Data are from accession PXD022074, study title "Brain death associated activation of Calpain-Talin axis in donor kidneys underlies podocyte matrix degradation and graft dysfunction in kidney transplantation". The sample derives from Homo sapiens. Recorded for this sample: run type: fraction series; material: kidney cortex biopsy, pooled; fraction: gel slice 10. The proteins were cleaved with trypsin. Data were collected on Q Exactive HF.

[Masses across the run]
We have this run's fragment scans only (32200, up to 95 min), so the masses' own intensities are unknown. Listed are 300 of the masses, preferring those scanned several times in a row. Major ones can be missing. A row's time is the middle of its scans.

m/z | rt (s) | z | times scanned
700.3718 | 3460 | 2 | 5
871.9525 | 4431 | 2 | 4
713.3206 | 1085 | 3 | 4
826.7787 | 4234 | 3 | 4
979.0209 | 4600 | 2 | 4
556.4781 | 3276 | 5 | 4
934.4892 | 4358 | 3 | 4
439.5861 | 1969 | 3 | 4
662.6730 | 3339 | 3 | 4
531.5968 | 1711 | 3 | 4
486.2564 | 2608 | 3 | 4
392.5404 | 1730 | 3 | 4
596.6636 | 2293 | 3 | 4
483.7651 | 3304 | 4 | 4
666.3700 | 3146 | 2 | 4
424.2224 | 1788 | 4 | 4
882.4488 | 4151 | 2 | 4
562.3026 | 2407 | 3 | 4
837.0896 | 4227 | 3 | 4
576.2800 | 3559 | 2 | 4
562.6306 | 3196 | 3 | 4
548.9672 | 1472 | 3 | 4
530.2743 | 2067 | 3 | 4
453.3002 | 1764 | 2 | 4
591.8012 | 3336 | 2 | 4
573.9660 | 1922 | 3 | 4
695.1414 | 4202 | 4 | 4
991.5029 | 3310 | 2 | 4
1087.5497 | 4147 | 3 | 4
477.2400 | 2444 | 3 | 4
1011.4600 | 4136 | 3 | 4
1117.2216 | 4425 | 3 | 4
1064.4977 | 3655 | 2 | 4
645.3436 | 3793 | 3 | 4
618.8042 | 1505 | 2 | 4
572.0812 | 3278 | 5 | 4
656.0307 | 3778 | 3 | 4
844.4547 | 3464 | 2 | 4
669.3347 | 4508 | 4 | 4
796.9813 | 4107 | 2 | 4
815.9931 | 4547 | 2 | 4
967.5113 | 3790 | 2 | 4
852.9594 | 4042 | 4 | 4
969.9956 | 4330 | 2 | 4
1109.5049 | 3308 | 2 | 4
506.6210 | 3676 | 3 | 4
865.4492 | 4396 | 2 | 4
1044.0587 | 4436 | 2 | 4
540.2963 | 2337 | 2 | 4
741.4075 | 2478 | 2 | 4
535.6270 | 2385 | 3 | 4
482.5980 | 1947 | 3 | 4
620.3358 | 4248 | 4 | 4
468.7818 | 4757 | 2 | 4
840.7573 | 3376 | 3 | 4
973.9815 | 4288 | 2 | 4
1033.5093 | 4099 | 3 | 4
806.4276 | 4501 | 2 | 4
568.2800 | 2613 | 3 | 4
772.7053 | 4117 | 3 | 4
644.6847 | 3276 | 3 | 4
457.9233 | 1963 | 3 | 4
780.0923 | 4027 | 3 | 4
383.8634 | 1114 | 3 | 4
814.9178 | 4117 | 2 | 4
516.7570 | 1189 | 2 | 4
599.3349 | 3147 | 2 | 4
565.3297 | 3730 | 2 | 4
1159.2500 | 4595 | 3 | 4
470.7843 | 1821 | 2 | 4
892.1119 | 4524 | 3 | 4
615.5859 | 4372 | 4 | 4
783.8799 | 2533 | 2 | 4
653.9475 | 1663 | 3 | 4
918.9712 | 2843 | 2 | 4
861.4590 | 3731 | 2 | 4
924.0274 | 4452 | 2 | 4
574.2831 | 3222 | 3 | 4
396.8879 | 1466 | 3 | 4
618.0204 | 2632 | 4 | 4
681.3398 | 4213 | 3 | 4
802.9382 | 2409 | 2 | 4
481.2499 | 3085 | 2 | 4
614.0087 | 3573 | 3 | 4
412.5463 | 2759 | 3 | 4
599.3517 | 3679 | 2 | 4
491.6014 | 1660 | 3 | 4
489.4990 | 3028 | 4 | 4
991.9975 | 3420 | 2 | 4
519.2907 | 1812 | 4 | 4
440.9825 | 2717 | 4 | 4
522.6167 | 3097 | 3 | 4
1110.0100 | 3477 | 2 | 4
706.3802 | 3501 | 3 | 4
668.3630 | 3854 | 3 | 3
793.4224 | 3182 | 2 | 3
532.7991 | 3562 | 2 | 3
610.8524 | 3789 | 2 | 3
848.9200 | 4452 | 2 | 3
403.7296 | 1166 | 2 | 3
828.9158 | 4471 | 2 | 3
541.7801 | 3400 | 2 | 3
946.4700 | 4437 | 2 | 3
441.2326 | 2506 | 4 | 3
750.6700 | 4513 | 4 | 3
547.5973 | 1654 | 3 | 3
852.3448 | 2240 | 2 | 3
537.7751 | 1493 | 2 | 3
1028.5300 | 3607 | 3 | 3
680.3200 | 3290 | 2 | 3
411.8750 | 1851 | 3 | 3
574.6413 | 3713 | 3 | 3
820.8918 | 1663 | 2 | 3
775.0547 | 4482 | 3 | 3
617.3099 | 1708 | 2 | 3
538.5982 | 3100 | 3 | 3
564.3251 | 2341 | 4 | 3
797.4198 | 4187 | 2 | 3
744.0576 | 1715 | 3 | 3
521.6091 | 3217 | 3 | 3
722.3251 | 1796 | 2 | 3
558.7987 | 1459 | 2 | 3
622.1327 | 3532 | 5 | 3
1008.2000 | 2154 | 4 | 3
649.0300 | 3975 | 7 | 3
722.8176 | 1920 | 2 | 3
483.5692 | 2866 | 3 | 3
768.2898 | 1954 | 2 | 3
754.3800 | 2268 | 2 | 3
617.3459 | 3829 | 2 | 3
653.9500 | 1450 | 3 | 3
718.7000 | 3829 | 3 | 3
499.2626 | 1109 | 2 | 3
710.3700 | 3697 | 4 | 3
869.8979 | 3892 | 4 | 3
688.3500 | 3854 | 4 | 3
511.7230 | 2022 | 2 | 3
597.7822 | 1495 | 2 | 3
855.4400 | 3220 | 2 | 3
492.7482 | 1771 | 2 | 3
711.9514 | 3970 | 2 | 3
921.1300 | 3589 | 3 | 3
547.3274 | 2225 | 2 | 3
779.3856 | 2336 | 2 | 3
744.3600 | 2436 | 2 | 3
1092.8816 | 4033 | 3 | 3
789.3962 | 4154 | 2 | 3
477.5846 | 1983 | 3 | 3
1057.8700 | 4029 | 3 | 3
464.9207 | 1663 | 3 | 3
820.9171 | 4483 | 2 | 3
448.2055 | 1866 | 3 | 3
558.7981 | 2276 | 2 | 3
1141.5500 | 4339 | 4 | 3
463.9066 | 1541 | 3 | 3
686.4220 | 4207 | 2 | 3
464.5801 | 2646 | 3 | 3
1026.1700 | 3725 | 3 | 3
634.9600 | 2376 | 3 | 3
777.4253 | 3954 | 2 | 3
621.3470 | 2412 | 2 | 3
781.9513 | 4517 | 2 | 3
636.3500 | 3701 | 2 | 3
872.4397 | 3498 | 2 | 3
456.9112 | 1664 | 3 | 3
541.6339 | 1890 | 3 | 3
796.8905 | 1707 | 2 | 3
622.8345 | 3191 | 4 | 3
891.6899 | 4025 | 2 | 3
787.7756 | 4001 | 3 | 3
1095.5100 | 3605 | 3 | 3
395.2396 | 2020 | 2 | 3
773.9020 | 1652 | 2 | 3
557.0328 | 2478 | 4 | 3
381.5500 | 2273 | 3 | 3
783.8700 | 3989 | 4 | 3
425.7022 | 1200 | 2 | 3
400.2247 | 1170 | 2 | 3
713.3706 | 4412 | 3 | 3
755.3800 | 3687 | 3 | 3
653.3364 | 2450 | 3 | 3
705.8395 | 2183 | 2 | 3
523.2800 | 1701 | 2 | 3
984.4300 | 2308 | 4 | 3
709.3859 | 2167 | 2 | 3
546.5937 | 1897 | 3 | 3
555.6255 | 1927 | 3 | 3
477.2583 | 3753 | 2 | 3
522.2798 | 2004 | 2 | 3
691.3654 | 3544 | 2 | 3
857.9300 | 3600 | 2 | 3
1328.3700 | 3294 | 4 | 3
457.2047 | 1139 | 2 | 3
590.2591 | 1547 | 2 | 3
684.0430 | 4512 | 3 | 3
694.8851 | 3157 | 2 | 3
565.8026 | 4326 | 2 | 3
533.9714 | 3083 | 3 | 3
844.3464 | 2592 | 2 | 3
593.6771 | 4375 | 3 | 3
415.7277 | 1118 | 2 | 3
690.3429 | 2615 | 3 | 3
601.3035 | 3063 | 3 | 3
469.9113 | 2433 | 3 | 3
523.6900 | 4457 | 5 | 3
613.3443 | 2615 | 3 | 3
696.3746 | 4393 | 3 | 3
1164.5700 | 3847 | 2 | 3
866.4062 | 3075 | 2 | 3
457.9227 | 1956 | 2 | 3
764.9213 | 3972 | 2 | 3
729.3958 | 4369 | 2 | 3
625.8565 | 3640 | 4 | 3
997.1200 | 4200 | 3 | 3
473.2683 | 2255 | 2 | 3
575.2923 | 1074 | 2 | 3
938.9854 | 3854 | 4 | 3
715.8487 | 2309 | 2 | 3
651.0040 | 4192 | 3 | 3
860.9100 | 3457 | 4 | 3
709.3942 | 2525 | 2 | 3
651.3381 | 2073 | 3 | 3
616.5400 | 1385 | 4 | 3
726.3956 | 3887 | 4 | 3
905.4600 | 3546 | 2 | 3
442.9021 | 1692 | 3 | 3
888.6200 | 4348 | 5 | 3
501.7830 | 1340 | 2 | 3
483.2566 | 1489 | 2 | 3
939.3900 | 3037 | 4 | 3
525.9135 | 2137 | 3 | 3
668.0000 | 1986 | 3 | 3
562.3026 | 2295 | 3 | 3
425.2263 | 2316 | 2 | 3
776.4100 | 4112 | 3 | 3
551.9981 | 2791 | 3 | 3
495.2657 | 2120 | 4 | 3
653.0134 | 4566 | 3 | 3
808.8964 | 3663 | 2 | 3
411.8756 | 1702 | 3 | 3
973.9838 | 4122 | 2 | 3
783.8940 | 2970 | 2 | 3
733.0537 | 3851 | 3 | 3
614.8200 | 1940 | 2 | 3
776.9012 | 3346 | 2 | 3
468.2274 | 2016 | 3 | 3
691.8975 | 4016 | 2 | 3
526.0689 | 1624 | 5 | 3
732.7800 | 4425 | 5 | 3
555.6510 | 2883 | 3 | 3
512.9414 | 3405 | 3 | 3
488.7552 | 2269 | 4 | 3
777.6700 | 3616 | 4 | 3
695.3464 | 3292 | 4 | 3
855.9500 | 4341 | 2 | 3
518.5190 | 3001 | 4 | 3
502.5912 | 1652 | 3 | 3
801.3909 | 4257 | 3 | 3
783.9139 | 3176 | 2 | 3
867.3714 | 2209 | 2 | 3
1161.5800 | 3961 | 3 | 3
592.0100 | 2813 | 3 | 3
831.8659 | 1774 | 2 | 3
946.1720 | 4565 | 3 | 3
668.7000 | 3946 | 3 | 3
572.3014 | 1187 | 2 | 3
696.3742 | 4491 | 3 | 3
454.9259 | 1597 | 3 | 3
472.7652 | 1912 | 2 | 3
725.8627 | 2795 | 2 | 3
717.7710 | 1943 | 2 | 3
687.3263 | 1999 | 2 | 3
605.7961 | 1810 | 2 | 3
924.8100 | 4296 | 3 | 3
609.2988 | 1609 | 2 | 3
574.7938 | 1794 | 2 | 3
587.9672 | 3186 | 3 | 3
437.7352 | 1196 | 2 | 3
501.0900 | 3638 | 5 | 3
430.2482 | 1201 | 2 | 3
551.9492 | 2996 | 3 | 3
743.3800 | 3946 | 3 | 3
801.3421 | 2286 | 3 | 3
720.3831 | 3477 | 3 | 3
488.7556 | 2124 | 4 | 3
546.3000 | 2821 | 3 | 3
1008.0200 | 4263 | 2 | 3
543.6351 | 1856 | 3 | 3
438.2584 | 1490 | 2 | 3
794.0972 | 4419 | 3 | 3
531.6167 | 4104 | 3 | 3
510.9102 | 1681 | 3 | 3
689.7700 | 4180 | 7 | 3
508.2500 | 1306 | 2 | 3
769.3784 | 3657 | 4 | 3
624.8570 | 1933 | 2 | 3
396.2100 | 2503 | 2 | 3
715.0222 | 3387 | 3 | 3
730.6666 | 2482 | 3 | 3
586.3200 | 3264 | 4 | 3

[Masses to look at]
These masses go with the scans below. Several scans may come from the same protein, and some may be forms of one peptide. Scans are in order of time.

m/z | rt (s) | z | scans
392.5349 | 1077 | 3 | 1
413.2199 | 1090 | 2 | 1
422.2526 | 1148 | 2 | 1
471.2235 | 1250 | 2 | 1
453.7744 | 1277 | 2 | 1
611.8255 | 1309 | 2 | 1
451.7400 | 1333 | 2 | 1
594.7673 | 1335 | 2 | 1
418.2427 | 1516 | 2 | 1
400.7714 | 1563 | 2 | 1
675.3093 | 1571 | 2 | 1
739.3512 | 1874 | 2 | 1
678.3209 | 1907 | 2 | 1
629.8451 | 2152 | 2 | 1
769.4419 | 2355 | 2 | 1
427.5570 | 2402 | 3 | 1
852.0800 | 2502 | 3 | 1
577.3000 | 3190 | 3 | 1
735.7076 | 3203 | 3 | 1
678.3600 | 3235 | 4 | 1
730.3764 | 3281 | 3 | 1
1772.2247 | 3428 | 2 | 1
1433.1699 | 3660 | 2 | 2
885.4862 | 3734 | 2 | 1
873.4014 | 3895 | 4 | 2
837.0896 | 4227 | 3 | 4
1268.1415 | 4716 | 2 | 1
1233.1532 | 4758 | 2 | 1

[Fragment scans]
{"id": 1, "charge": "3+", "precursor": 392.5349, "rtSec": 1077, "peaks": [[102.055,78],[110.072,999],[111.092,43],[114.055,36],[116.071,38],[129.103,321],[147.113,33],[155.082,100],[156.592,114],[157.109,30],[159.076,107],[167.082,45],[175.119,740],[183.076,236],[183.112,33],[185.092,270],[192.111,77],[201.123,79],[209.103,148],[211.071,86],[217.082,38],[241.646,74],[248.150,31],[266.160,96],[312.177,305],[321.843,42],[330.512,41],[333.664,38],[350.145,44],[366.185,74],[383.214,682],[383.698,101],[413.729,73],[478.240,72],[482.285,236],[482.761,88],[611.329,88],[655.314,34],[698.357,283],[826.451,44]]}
Peptide: (+26.02)-DAHKSEVAHR (high, 85%)
From: Albumin (ALB, P02768)
Marked peaks: imm(E) at 102.055 | imm(H) at 110.072 | a(1) at 114.055 | y(2) 2+ at 156.592 | y(1)-H2O at 157.109 | y(1) at 175.119 | a(2) at 185.092 | y(3) 2+ at 192.111 | int AH at 209.103 | int SE at 217.082 | y(4) 2+ at 241.646 | int HK at 266.160 | y(2) at 312.177 | y(8) 3+ at 321.843 | b(3) at 350.145 | y(3)-NH3 at 366.185 | y(3) at 383.214 | y(7) 2+ at 413.729 | b(4) at 478.240 | y(4) at 482.285 | y(5) at 611.329 | y(6) at 698.357 | y(7) at 826.451

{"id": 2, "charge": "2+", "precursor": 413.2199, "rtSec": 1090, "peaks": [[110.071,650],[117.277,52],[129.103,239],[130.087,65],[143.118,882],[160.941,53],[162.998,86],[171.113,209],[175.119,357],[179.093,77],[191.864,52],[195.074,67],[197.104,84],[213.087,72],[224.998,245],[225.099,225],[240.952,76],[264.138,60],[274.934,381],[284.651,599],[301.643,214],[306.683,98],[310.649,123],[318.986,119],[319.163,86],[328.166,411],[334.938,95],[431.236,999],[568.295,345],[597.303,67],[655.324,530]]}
Peptide: GLSHGAQR (high, 95%)
From: Polyamine deacetylase HDAC10 (HDAC10, Q969S8)
Marked peaks: imm(H) at 110.071 | a(2) at 143.118 | b(2) at 171.113 | y(1) at 175.119 | int SH-CO at 197.104 | int SH at 225.099 | y(5) 2+ at 284.651 | y(6)-H2O 2+ at 319.163 | y(6) 2+ at 328.166 | y(4) at 431.236 | y(5) at 568.295 | y(6) at 655.324

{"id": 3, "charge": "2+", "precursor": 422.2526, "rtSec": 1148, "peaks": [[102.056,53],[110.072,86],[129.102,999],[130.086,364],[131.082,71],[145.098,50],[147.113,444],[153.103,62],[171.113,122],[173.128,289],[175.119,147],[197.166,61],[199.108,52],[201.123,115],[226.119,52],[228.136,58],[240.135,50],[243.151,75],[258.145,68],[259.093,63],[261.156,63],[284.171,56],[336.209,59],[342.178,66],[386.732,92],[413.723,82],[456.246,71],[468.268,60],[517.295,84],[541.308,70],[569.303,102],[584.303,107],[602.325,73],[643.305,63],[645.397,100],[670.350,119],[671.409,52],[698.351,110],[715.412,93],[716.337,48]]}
Peptide: (+26.02)-ATKEQLK (low, 45%)
From: Albumin (ALB, P02768), if the peptide is right
Marked peaks: imm(E) at 102.056 | y(1)-H2O at 129.102 | y(1)-NH3 at 130.086 | y(1) at 147.113 | a(2) at 171.113 | b(2) at 199.108 | b(4) at 456.246 | y(4) at 517.295 | b(5) at 584.303 | y(5) at 645.397

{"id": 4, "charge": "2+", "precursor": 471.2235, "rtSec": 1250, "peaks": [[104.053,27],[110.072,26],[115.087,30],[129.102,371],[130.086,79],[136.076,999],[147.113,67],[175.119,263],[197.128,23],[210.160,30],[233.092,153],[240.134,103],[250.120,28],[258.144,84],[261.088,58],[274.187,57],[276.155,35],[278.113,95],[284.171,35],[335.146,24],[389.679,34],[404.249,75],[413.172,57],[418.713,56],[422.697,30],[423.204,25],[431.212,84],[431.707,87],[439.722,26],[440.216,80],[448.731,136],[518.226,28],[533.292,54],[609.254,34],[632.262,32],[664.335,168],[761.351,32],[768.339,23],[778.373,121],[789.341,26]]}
Peptide: YNMEKEK (very high, 99%)
From: Coiled-coil domain-containing protein 93 (CCDC93, Q567U6)
Marked peaks: imm(M) at 104.053 | y(1)-H2O at 129.102 | y(1)-NH3 at 130.086 | imm(Y) at 136.076 | y(1) at 147.113 | a(2) at 250.120 | y(2)-H2O at 258.144 | b(2)-NH3 at 261.088 | y(2) at 276.155 | b(2) at 278.113 | y(3) at 404.249 | int MEKE at 518.226 | y(4) at 533.292 | y(5) at 664.335 | y(6)-NH3 at 761.351 | y(6) at 778.373

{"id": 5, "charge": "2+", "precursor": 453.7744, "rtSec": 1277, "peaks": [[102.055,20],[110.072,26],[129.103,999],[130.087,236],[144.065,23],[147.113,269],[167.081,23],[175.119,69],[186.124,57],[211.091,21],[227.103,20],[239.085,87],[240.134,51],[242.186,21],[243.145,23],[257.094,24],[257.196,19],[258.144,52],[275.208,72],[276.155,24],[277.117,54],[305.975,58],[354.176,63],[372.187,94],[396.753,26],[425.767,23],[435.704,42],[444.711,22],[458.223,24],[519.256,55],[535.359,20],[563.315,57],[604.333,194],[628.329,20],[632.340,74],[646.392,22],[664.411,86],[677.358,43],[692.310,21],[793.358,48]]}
Peptide: GGKEFLKK (very high, 99%)
From: Carnitine O-palmitoyltransferase 2, mitochondrial (CPT2, P23786)
Marked peaks: imm(E) at 102.055 | y(1)-H2O at 129.103 | y(1)-NH3 at 130.087 | y(1) at 147.113 | b(3) at 243.145 | y(2)-H2O at 257.196 | y(2) at 275.208 | b(4)-H2O at 354.176 | b(4) at 372.187 | y(6) 2+ at 396.753 | b(5) at 519.256 | y(4) at 535.359 | b(6) at 632.340 | y(5)-H2O at 646.392

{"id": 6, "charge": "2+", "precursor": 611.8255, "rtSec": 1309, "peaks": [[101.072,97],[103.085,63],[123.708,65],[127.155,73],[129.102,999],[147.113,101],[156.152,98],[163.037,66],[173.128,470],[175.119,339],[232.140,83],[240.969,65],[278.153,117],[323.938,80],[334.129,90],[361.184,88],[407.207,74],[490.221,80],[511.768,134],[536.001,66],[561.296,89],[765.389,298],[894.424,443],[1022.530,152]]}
Peptide: TVKEFKEEGR (very high, 99%)
From: Coiled-coil domain-containing protein 93 (CCDC93, Q567U6)
Marked peaks: a(2) at 173.128 | y(1) at 175.119 | y(2) at 232.140 | y(3) at 361.184 | y(4) at 490.221 | y(8) 2+ at 511.768 | y(9) 2+ at 561.296 | y(6) at 765.389 | y(7) at 894.424 | y(8) at 1022.530

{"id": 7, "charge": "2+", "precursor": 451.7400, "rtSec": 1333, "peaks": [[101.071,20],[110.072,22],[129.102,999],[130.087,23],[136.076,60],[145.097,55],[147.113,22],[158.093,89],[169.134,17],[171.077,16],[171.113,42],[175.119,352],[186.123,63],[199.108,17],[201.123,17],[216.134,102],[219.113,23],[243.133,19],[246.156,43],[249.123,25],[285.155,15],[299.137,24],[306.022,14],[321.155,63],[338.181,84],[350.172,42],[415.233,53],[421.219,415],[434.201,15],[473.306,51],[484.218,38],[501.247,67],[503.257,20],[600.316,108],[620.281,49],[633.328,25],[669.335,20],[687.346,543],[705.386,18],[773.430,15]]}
Peptide: SKSVYYR (very high, 99%)
From: Golgi resident protein GCP60 (ACBD3, Q9H3P7)
Marked peaks: imm(Y) at 136.076 | y(1)-NH3 at 158.093 | y(1) at 175.119 | b(2)-NH3 at 199.108 | b(2) at 216.134 | b(3)-H2O at 285.155 | y(2)-NH3 at 321.155 | y(2) at 338.181 | int SVY at 350.172 | y(3)-NH3 at 484.218 | y(3) at 501.247 | y(4) at 600.316 | y(5)-H2O at 669.335 | y(5) at 687.346

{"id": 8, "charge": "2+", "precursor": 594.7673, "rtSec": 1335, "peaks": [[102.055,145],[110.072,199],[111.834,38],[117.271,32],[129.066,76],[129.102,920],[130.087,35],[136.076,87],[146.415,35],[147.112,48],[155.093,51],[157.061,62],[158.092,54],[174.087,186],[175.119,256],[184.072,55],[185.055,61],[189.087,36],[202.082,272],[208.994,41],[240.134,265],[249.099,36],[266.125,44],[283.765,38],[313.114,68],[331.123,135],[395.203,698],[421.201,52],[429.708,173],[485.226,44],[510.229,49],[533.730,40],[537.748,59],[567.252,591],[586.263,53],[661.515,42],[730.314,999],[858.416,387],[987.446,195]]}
Peptide: NSEKYGDGYR (very high, 99%)
From: DBIRD complex subunit ZNF326 (ZNF326, Q5BKZ1)
Marked peaks: imm(E) at 102.055 | imm(Y) at 136.076 | y(1)-NH3 at 158.092 | a(2) at 174.087 | y(1) at 175.119 | b(2)-H2O at 184.072 | b(2)-NH3 at 185.055 | b(2) at 202.082 | b(3)-H2O at 313.114 | b(3) at 331.123 | y(3) at 395.203 | y(7)-NH3 2+ at 421.201 | y(7) 2+ at 429.708 | y(8)-H2O 2+ at 485.226 | y(4) at 510.229 | y(9) 2+ at 537.748 | y(5) at 567.252 | y(6) at 730.314 | y(7) at 858.416 | y(8) at 987.446

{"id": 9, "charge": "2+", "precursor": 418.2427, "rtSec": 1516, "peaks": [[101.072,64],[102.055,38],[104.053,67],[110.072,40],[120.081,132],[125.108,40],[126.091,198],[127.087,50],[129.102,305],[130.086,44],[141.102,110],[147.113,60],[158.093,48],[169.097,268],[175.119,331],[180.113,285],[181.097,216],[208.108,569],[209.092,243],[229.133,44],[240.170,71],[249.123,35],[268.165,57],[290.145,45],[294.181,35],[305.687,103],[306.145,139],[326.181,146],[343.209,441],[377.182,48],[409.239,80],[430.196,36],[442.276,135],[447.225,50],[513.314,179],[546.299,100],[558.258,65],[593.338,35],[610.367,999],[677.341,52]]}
Peptide: QPPAVPAR (very high, 99%)
From: Disabled homolog 2 (DAB2, P98082)
Marked peaks: a(1) at 101.072 | int PA-CO at 141.102 | y(1)-NH3 at 158.093 | int PA at 169.097 | y(1) at 175.119 | b(2)-H2O at 208.108 | b(2)-NH3 at 209.092 | int PAV at 268.165 | y(6) 2+ at 305.687 | b(3)-NH3 at 306.145 | y(3)-NH3 at 326.181 | y(3) at 343.209 | b(4)-NH3 at 377.182 | p-H2O 2+ at 409.239 | y(4) at 442.276 | y(5) at 513.314 | y(6)-NH3 at 593.338 | y(6) at 610.367

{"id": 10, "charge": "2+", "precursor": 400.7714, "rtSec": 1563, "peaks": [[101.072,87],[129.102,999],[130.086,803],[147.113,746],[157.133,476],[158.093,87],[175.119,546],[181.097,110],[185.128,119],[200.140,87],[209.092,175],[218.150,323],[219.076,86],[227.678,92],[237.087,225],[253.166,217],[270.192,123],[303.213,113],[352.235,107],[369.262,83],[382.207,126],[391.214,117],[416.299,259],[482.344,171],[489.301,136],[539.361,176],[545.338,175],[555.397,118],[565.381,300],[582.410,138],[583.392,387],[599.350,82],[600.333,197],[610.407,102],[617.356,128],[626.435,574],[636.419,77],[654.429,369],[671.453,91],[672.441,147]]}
Peptide: IRVLTAK (very high, 99%)
From: Lipoma-preferred partner (LPP, Q93052)
Marked peaks: y(1)-H2O at 129.102 | y(1)-NH3 at 130.086 | y(1) at 147.113 | y(2)-H2O at 200.140 | y(2) at 218.150 | b(2)-NH3 at 253.166 | b(2) at 270.192 | b(3)-NH3 at 352.235 | b(3) at 369.262 | b(4) at 482.344 | a(5) at 555.397 | b(5)-H2O at 565.381 | b(5) at 583.392 | a(6) at 626.435 | b(6)-H2O at 636.419 | b(6) at 654.429

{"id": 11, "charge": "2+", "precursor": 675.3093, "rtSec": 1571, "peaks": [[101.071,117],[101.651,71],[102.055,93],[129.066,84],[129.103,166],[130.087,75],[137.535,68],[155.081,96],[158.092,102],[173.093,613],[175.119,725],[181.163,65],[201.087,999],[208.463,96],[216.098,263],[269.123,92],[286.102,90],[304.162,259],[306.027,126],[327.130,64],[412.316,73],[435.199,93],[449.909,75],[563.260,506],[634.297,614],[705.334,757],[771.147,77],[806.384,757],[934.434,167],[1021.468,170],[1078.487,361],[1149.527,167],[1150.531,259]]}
Peptide: AEAGSQTAAGAMER (very high, 99%)
From: 2',5'-phosphodiesterase 12 (PDE12, Q6L8Q7)
Marked peaks: imm(Q) at 101.071 | imm(E) at 102.055 | int AG at 129.066 | y(1)-NH3 at 158.092 | a(2) at 173.093 | y(1) at 175.119 | b(2) at 201.087 | int SQ at 216.098 | y(2) at 304.162 | y(3) at 435.199 | y(5) at 563.260 | y(6) at 634.297 | y(7) at 705.334 | y(8) at 806.384 | y(9) at 934.434 | y(10) at 1021.468 | y(11) at 1078.487 | y(12) at 1149.527

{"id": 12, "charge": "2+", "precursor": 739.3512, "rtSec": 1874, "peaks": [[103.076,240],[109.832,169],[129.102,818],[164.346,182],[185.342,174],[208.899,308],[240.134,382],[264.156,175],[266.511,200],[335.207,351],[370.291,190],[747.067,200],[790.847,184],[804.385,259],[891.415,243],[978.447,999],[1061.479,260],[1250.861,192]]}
Peptide: (-17.03)-QKLM(+15.99)SSGNEESLR (high, 90%)
From: Carnitine O-palmitoyltransferase 2, mitochondrial (CPT2, P23786)
Marked peaks: b(2) at 240.134 | b(3)-H2O at 335.207 | y(7) at 804.385 | y(8) at 891.415 | y(9) at 978.447 | y(10)-CH4SO at 1061.479

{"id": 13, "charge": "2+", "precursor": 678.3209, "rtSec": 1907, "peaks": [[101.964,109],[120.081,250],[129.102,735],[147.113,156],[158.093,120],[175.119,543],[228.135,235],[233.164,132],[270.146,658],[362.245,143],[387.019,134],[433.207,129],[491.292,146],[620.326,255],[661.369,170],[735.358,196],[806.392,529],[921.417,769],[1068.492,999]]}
Peptide: SSIFDADEEKSK (very high, 99%)
From: ADP-ribosylation factor-binding protein GGA2 (GGA2, Q9UJY4)
Marked peaks: imm(F) at 120.081 | y(1)-H2O at 129.102 | y(1) at 147.113 | b(3)-H2O at 270.146 | y(3) at 362.245 | y(4) at 491.292 | y(5) at 620.326 | y(6) at 735.358 | y(7) at 806.392 | y(8) at 921.417 | y(9) at 1068.492

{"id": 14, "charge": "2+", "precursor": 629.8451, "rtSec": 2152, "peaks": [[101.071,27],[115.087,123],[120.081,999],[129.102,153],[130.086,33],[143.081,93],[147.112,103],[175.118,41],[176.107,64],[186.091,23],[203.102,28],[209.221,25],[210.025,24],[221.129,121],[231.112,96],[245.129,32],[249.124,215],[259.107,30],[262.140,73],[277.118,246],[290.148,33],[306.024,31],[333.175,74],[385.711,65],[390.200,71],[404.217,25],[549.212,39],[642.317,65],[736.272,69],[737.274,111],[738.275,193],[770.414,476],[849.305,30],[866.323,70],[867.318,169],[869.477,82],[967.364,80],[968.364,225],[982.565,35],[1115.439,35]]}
Peptide: EFLVPSREPGK (high, 90%)
From: Aspartate--tRNA ligase, mitochondrial (DARS2, Q6PI48)
Marked peaks: imm(F) at 120.081 | y(1)-H2O at 129.102 | y(1)-NH3 at 130.086 | y(1) at 147.112 | a(2) at 249.124 | b(2)-H2O at 259.107 | b(2) at 277.118 | y(7) 2+ at 385.711 | b(3) at 390.200 | y(7) at 770.414 | y(8) at 869.477 | y(9) at 982.565

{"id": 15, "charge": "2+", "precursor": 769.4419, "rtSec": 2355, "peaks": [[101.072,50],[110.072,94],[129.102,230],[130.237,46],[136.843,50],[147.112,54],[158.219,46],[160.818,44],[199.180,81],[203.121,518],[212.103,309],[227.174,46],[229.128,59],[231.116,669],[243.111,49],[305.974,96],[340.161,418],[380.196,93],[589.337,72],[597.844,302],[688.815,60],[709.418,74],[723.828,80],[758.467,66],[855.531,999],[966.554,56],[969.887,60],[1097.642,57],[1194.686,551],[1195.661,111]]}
Peptide: MVIPNQPPLTATKK (high, 90%)
From: Lipoma-preferred partner (LPP, Q93052)
Marked peaks: imm(Q) at 101.072 | y(1)-H2O at 129.102 | y(1) at 147.112 | a(2) at 203.121 | int PN at 212.103 | b(2) at 231.116 | int NQ at 243.111 | int PNQ at 340.161 | y(11)-NH3 2+ at 589.337 | y(11) 2+ at 597.844 | y(7) at 758.467 | y(8) at 855.531 | y(9)-NH3 at 966.554 | y(10) at 1097.642 | y(11) at 1194.686

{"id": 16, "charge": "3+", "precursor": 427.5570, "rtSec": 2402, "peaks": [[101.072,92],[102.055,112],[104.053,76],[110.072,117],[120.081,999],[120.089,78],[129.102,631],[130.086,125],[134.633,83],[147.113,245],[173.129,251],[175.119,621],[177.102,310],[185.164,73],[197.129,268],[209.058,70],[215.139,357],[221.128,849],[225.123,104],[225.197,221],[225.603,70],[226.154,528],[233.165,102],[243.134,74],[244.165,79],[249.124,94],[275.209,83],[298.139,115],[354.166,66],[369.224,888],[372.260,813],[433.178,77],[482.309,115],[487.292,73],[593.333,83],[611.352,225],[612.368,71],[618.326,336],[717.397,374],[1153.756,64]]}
Peptide: TFDSIVMDPKK (very high, 99%)
From: Protein disulfide-isomerase A4 (PDIA4, P13667)
Marked peaks: imm(M) at 104.053 | imm(F) at 120.081 | y(1)-H2O at 129.102 | y(1)-NH3 at 130.086 | y(1) at 147.113 | a(2) at 221.128 | int PK at 226.154 | b(2) at 249.124 | y(2) at 275.209 | y(3) at 372.260 | b(4)-H2O at 433.178 | y(4) at 487.292 | y(5) at 618.326 | y(6) at 717.397

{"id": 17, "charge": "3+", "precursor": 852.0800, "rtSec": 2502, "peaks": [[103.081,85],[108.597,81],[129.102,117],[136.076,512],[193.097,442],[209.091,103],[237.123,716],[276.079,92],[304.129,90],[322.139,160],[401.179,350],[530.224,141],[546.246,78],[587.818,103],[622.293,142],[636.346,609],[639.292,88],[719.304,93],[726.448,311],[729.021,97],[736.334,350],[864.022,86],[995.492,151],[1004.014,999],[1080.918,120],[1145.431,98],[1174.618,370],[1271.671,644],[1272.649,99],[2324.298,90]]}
Peptide: EPGYTPPGAGNQNPPGMYPVTGPKK (low, 60%)
From: Lipoma-preferred partner (LPP, Q93052), if the peptide is right
Marked peaks: y(1)-H2O at 129.102 | imm(Y) at 136.076 | b(2)-H2O at 209.091 | int GYT-H2O at 304.129 | int GYT at 322.139 | b(5)-H2O at 530.224 | y(11) 2+ at 587.818 | y(12) 2+ at 636.346 | y(7) at 726.448 | y(20)-NH3 2+ at 995.492 | y(20) 2+ at 1004.014 | y(11) at 1174.618 | y(12) at 1271.671

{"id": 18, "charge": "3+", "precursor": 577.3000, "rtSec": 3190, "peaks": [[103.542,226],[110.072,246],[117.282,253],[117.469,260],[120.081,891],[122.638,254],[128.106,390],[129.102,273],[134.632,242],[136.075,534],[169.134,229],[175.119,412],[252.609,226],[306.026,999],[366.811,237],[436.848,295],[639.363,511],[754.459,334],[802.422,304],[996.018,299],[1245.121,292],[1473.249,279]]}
Peptide: unknown

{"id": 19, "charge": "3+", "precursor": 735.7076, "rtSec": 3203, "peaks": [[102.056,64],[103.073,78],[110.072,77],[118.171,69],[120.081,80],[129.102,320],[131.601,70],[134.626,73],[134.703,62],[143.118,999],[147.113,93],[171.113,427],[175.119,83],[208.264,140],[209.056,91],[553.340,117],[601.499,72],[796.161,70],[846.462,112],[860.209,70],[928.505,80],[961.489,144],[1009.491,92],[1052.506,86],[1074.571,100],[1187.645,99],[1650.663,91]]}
Peptide: AVENGSEALM(+15.99)ILDDQTNKLK (high, 90%)
From: Disabled homolog 2 (DAB2, P98082)
Marked peaks: imm(E) at 102.056 | y(1)-H2O at 129.102 | a(2) at 143.118 | y(1) at 147.113 | b(2) at 171.113 | y(7) at 846.462 | y(8) at 961.489 | y(18)-NH3 2+ at 1009.491 | y(9) at 1074.571 | y(10) at 1187.645

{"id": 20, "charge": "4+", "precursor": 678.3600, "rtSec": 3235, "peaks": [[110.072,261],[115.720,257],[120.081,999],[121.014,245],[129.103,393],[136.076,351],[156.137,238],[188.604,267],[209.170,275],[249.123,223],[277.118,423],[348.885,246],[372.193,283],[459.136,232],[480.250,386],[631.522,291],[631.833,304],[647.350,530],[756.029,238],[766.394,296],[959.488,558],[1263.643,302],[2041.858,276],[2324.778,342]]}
Peptide: EFLVPSREPGKFYSLPQSPQQFK selected as M+1 (low, 60%)
From: Aspartate--tRNA ligase, mitochondrial (DARS2, Q6PI48), if the peptide is right
Marked peaks: imm(F) at 120.081 | y(1)-H2O at 129.103 | imm(Y) at 136.076 | a(2) at 249.123 | b(2) at 277.118 | b(3)-H2O at 372.193 | y(8) 2+ at 480.250 | y(5) at 647.350 | y(8) at 959.488

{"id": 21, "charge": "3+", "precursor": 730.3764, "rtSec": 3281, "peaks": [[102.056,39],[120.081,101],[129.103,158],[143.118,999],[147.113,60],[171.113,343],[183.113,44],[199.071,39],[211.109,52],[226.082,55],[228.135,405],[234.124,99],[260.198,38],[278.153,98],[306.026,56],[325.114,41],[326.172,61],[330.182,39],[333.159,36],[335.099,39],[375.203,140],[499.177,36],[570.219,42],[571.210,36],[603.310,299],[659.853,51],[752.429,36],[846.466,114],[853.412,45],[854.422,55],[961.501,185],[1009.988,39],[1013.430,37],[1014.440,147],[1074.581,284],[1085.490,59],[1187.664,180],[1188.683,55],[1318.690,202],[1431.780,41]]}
Against scan 19, this peptide measures about 15.99 Da lighter. Recurring here: scan 19's b(2), y(1), y(7), y(8), y(9) and y(10).
Peptide: AVENGSEALMILDDQTNKLK (high, 90%)
From: Disabled homolog 2 (DAB2, P98082)
Marked peaks: imm(E) at 102.056 | y(1)-H2O at 129.103 | a(2) at 143.118 | y(1) at 147.113 | b(2) at 171.113 | y(2) at 260.198 | y(11) 2+ at 659.853 | y(7) at 846.466 | b(9)-H2O at 853.412 | y(8) at 961.501 | y(18) 2+ at 1009.988 | y(9) at 1074.581 | y(10) at 1187.664 | y(11) at 1318.690 | y(12) at 1431.780

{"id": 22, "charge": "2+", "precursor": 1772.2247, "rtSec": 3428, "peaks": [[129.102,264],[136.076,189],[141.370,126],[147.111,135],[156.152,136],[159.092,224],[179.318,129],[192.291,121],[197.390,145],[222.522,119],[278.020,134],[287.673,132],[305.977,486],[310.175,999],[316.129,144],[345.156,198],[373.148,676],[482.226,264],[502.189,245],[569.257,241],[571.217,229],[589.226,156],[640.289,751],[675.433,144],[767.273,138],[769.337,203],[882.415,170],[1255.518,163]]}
Peptide: (+42.01)-SGWESYYKTEGDEEAEEEQEENLEASGDYK (high, 90%)
From: X-ray repair cross-complementing protein 6 (XRCC6, P12956)
Marked peaks: y(1)-H2O at 129.102 | imm(Y) at 136.076 | y(1) at 147.111 | imm(W) at 159.092 | y(2) at 310.175 | int WE at 316.129 | a(3) at 345.156 | b(3) at 373.148 | y(4) at 482.226 | b(4) at 502.189 | y(5) at 569.257 | b(5)-H2O at 571.217 | b(5) at 589.226 | y(6) at 640.289 | y(7) at 769.337 | y(8) at 882.415 | b(10)-H2O at 1255.518

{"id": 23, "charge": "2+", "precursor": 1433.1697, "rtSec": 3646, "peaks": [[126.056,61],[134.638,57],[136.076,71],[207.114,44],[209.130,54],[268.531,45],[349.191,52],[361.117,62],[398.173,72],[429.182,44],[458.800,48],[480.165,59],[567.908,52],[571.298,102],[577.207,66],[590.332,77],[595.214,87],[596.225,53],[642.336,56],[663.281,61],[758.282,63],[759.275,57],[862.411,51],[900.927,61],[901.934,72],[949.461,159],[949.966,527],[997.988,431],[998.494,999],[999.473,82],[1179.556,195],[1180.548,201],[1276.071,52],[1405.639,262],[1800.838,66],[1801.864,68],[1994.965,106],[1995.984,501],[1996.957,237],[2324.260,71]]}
Peptide: GGMDYAYIPPPGLQPEPGYGYAPNQGR (high, 90%)
From: Lipoma-preferred partner (LPP, Q93052)
Marked peaks: imm(Y) at 136.076 | b(4) at 361.117 | int YAY at 398.173 | y(5) at 571.298 | b(6)-H2O at 577.207 | int PPPGLQ at 590.332 | b(6) at 595.214 | y(6) at 642.336 | b(7) at 758.282 | y(8) at 862.411 | y(17) 2+ at 900.927 | y(18) 2+ at 949.461 | y(19) 2+ at 997.988 | y(19) 2+ iso1 at 998.494 | y(11) at 1179.556 | y(13) at 1405.639 | y(17) at 1800.838 | y(19) at 1994.965

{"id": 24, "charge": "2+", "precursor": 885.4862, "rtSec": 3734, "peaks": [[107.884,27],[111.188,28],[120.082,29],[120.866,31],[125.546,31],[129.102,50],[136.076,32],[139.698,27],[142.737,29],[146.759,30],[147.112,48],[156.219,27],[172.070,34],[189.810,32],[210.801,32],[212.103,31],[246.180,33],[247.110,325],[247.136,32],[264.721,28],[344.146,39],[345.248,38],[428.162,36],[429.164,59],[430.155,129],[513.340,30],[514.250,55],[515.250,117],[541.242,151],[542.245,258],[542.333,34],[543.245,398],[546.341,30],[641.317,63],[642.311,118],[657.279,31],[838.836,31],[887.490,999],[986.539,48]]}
Peptide: no reliable match

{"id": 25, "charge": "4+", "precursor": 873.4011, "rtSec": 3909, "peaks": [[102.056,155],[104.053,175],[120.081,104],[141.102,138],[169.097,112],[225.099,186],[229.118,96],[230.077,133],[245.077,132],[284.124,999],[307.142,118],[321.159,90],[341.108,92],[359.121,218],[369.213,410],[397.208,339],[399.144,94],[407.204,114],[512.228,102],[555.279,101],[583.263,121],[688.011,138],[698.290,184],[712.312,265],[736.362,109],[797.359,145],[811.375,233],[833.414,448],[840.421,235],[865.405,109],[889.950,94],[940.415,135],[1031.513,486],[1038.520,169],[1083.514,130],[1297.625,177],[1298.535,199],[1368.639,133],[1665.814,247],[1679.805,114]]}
Peptide: SHC(+71.04)IAEVENDEMPADLPSLAADFVESKDVC(+57.02)K (high, 90%)
From: Albumin (ALB, P02768)
Marked peaks: imm(E) at 102.056 | imm(M) at 104.053 | imm(F) at 120.081 | int PA-CO at 141.102 | int PA at 169.097 | b(2) at 225.099 | int EV at 229.118 | int ND at 230.077 | int DE at 245.077 | int PAD at 284.124 | y(2) at 307.142 | int END-H2O at 341.108 | int END at 359.121 | int PSLA at 369.213 | int PADL at 397.208 | b(3) at 399.144 | b(4) at 512.228 | int PSLAAD at 555.279 | b(5) at 583.263 | y(19) 3+ at 688.011 | b(6) at 712.312 | y(6) at 736.362 | b(7) at 811.375 | y(15) 2+ at 833.414 | y(7) at 865.405 | y(16) 2+ at 889.950 | b(8) at 940.415 | y(19) 2+ at 1031.513 | y(11) at 1297.625 | b(11) at 1298.535 | y(12) at 1368.639 | y(15) at 1665.814

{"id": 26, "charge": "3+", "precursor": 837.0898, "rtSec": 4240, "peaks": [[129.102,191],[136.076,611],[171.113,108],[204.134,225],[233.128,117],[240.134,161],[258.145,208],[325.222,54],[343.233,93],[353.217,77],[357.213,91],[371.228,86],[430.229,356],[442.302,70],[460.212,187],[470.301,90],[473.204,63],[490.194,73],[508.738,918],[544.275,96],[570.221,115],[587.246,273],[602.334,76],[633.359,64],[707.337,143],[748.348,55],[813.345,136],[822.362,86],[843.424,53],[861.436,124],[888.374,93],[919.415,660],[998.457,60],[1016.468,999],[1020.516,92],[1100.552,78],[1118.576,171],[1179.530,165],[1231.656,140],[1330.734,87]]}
Peptide: LGSLVDEFKELVYPPDYNPEGK (very high, 99%)
From: X-ray repair cross-complementing protein 6 (XRCC6, P12956)
Marked peaks: y(1)-H2O at 129.102 | imm(Y) at 136.076 | b(2) at 171.113 | y(2) at 204.134 | b(3)-H2O at 240.134 | b(3) at 258.145 | a(4) at 343.233 | b(4)-H2O at 353.217 | int GSLV at 357.213 | b(4) at 371.228 | y(4) at 430.229 | a(5) at 442.302 | y(8) 2+ at 460.212 | b(5) at 470.301 | int YPPD at 473.204 | int PDYN at 490.194 | y(9) 2+ at 508.738 | y(5) at 544.275 | int PPDYN at 587.246 | y(6) at 707.337 | y(7) at 822.362 | b(8)-H2O at 843.424 | b(8) at 861.436 | y(8) at 919.415 | y(9)-H2O at 998.457 | y(9) at 1016.468 | b(10) at 1118.576 | y(10) at 1179.530 | b(11) at 1231.656 | b(12) at 1330.734

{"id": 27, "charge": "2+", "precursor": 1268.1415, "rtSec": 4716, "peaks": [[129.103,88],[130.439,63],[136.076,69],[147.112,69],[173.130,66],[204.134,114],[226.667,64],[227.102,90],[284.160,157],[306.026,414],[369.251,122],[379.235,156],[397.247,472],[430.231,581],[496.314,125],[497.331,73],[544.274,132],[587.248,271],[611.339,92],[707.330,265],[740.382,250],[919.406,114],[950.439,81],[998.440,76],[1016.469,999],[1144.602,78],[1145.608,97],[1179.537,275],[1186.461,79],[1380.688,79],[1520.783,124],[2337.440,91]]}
Relative to scan 26, this peptide measures about 26.02 Da heavier. Recurring here: that scan's y(2), y(4), y(5), y(6), y(8), y(9) and y(10). Shifted by that mass: scan 26's b(3) to 284.160, b(4) to 397.247, b(5) to 496.314, b(10) to 1144.602.
Peptide: (+26.02)-LGSLVDEFKELVYPPDYNPEGK (high, 90%)
From: X-ray repair cross-complementing protein 6 (XRCC6, P12956)
Marked peaks: y(1)-H2O at 129.103 | imm(Y) at 136.076 | y(1) at 147.112 | y(2) at 204.134 | int PE at 227.102 | b(3) at 284.160 | a(4) at 369.251 | b(4)-H2O at 379.235 | b(4) at 397.247 | y(4) at 430.231 | b(5) at 496.314 | y(5) at 544.274 | int PPDYN at 587.248 | b(6) at 611.339 | y(6) at 707.330 | b(7) at 740.382 | y(8) at 919.406 | y(9)-H2O at 998.440 | y(9) at 1016.469 | b(10) at 1144.602 | b(10) iso1 at 1145.608 | y(10) at 1179.537

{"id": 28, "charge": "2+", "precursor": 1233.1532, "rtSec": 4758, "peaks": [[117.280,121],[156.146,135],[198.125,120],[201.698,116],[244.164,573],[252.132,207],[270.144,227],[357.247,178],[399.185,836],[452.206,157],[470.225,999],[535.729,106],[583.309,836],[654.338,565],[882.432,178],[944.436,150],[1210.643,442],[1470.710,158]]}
Peptide: (+42.01)-NLEALALDLMEPEQAVDLTLPK (low, 40%)
From: X-ray repair cross-complementing protein 6 (XRCC6, P12956), if the peptide is right
Marked peaks: y(2) at 244.164 | b(2)-H2O at 252.132 | b(2) at 270.144 | y(3) at 357.247 | b(3) at 399.185 | b(4)-H2O at 452.206 | b(4) at 470.225 | b(5) at 583.309 | b(6) at 654.338

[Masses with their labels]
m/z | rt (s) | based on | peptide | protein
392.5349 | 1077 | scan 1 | (+26.02)-DAHKSEVAHR | ALB
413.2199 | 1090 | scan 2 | GLSHGAQR | HDAC10
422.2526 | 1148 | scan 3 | (+26.02)-ATKEQLK (only a guess) | ALB, if the peptide is right
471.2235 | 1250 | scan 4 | YNMEKEK | CCDC93
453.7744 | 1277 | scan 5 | GGKEFLKK | CPT2
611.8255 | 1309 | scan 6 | TVKEFKEEGR | CCDC93
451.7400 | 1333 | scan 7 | SKSVYYR | ACBD3
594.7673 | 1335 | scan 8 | NSEKYGDGYR | ZNF326
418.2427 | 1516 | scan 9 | QPPAVPAR | DAB2
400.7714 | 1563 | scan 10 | IRVLTAK | LPP
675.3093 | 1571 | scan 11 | AEAGSQTAAGAMER | PDE12
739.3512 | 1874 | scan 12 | (-17.03)-QKLM(+15.99)SSGNEESLR | CPT2
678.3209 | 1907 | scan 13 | SSIFDADEEKSK | GGA2
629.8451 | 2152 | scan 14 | EFLVPSREPGK | DARS2
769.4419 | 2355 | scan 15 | MVIPNQPPLTATKK | LPP
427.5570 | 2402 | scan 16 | TFDSIVMDPKK | PDIA4
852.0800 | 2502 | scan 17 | EPGYTPPGAGNQNPPGMYPVTGPKK (uncertain) | LPP, if the peptide is right
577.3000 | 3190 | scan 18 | not assigned | -
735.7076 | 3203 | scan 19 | AVENGSEALM(+15.99)ILDDQTNKLK | DAB2
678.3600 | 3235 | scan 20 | EFLVPSREPGKFYSLPQSPQQFK selected as M+1 (uncertain) | DARS2, if the peptide is right
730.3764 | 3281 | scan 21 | AVENGSEALMILDDQTNKLK | DAB2
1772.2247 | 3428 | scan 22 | (+42.01)-SGWESYYKTEGDEEAEEEQEENLEASGDYK | XRCC6
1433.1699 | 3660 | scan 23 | GGMDYAYIPPPGLQPEPGYGYAPNQGR | LPP
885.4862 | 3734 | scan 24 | not assigned | -
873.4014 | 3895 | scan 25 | SHC(+71.04)IAEVENDEMPADLPSLAADFVESKDVC(+57.02)K | ALB
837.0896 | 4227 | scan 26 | LGSLVDEFKELVYPPDYNPEGK | XRCC6
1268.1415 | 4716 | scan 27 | (+26.02)-LGSLVDEFKELVYPPDYNPEGK | XRCC6
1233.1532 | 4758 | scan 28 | (+42.01)-NLEALALDLMEPEQAVDLTLPK (only a guess) | XRCC6, if the peptide is right

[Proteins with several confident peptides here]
- Scans 1 and 25: 2 peptides of Albumin (ALB, P02768). These scans cover residues 25-34 and 311-341 of its 609 residues. Scan 3 may belong here too.
- Scans 4 and 6: 2 peptides of Coiled-coil domain-containing protein 93 (CCDC93, Q567U6). These scans cover residues 457-463 and 608-617 of its 631 residues.
- Scans 5 and 12: 2 peptides of Carnitine O-palmitoyltransferase 2, mitochondrial (CPT2, P23786). These scans cover residues 304-316 and 451-458 of its 658 residues.
- Scans 9, 19 and 21: 2 peptides of Disabled homolog 2 (DAB2, P98082). These scans cover residues 188-207 and 662-669 of its 770 residues.
- Scans 10, 15 and 23: 3 peptides of Lipoma-preferred partner (LPP, Q93052). These scans cover residues 164-177, 269-295 and 601-607 of its 612 residues. Scan 17 may belong here too.
- Scans 22, 26 and 27: 2 peptides of X-ray repair cross-complementing protein 6 (XRCC6, P12956). These scans cover residues 2-31 and 518-539 of its 609 residues. Scan 28 may belong here too.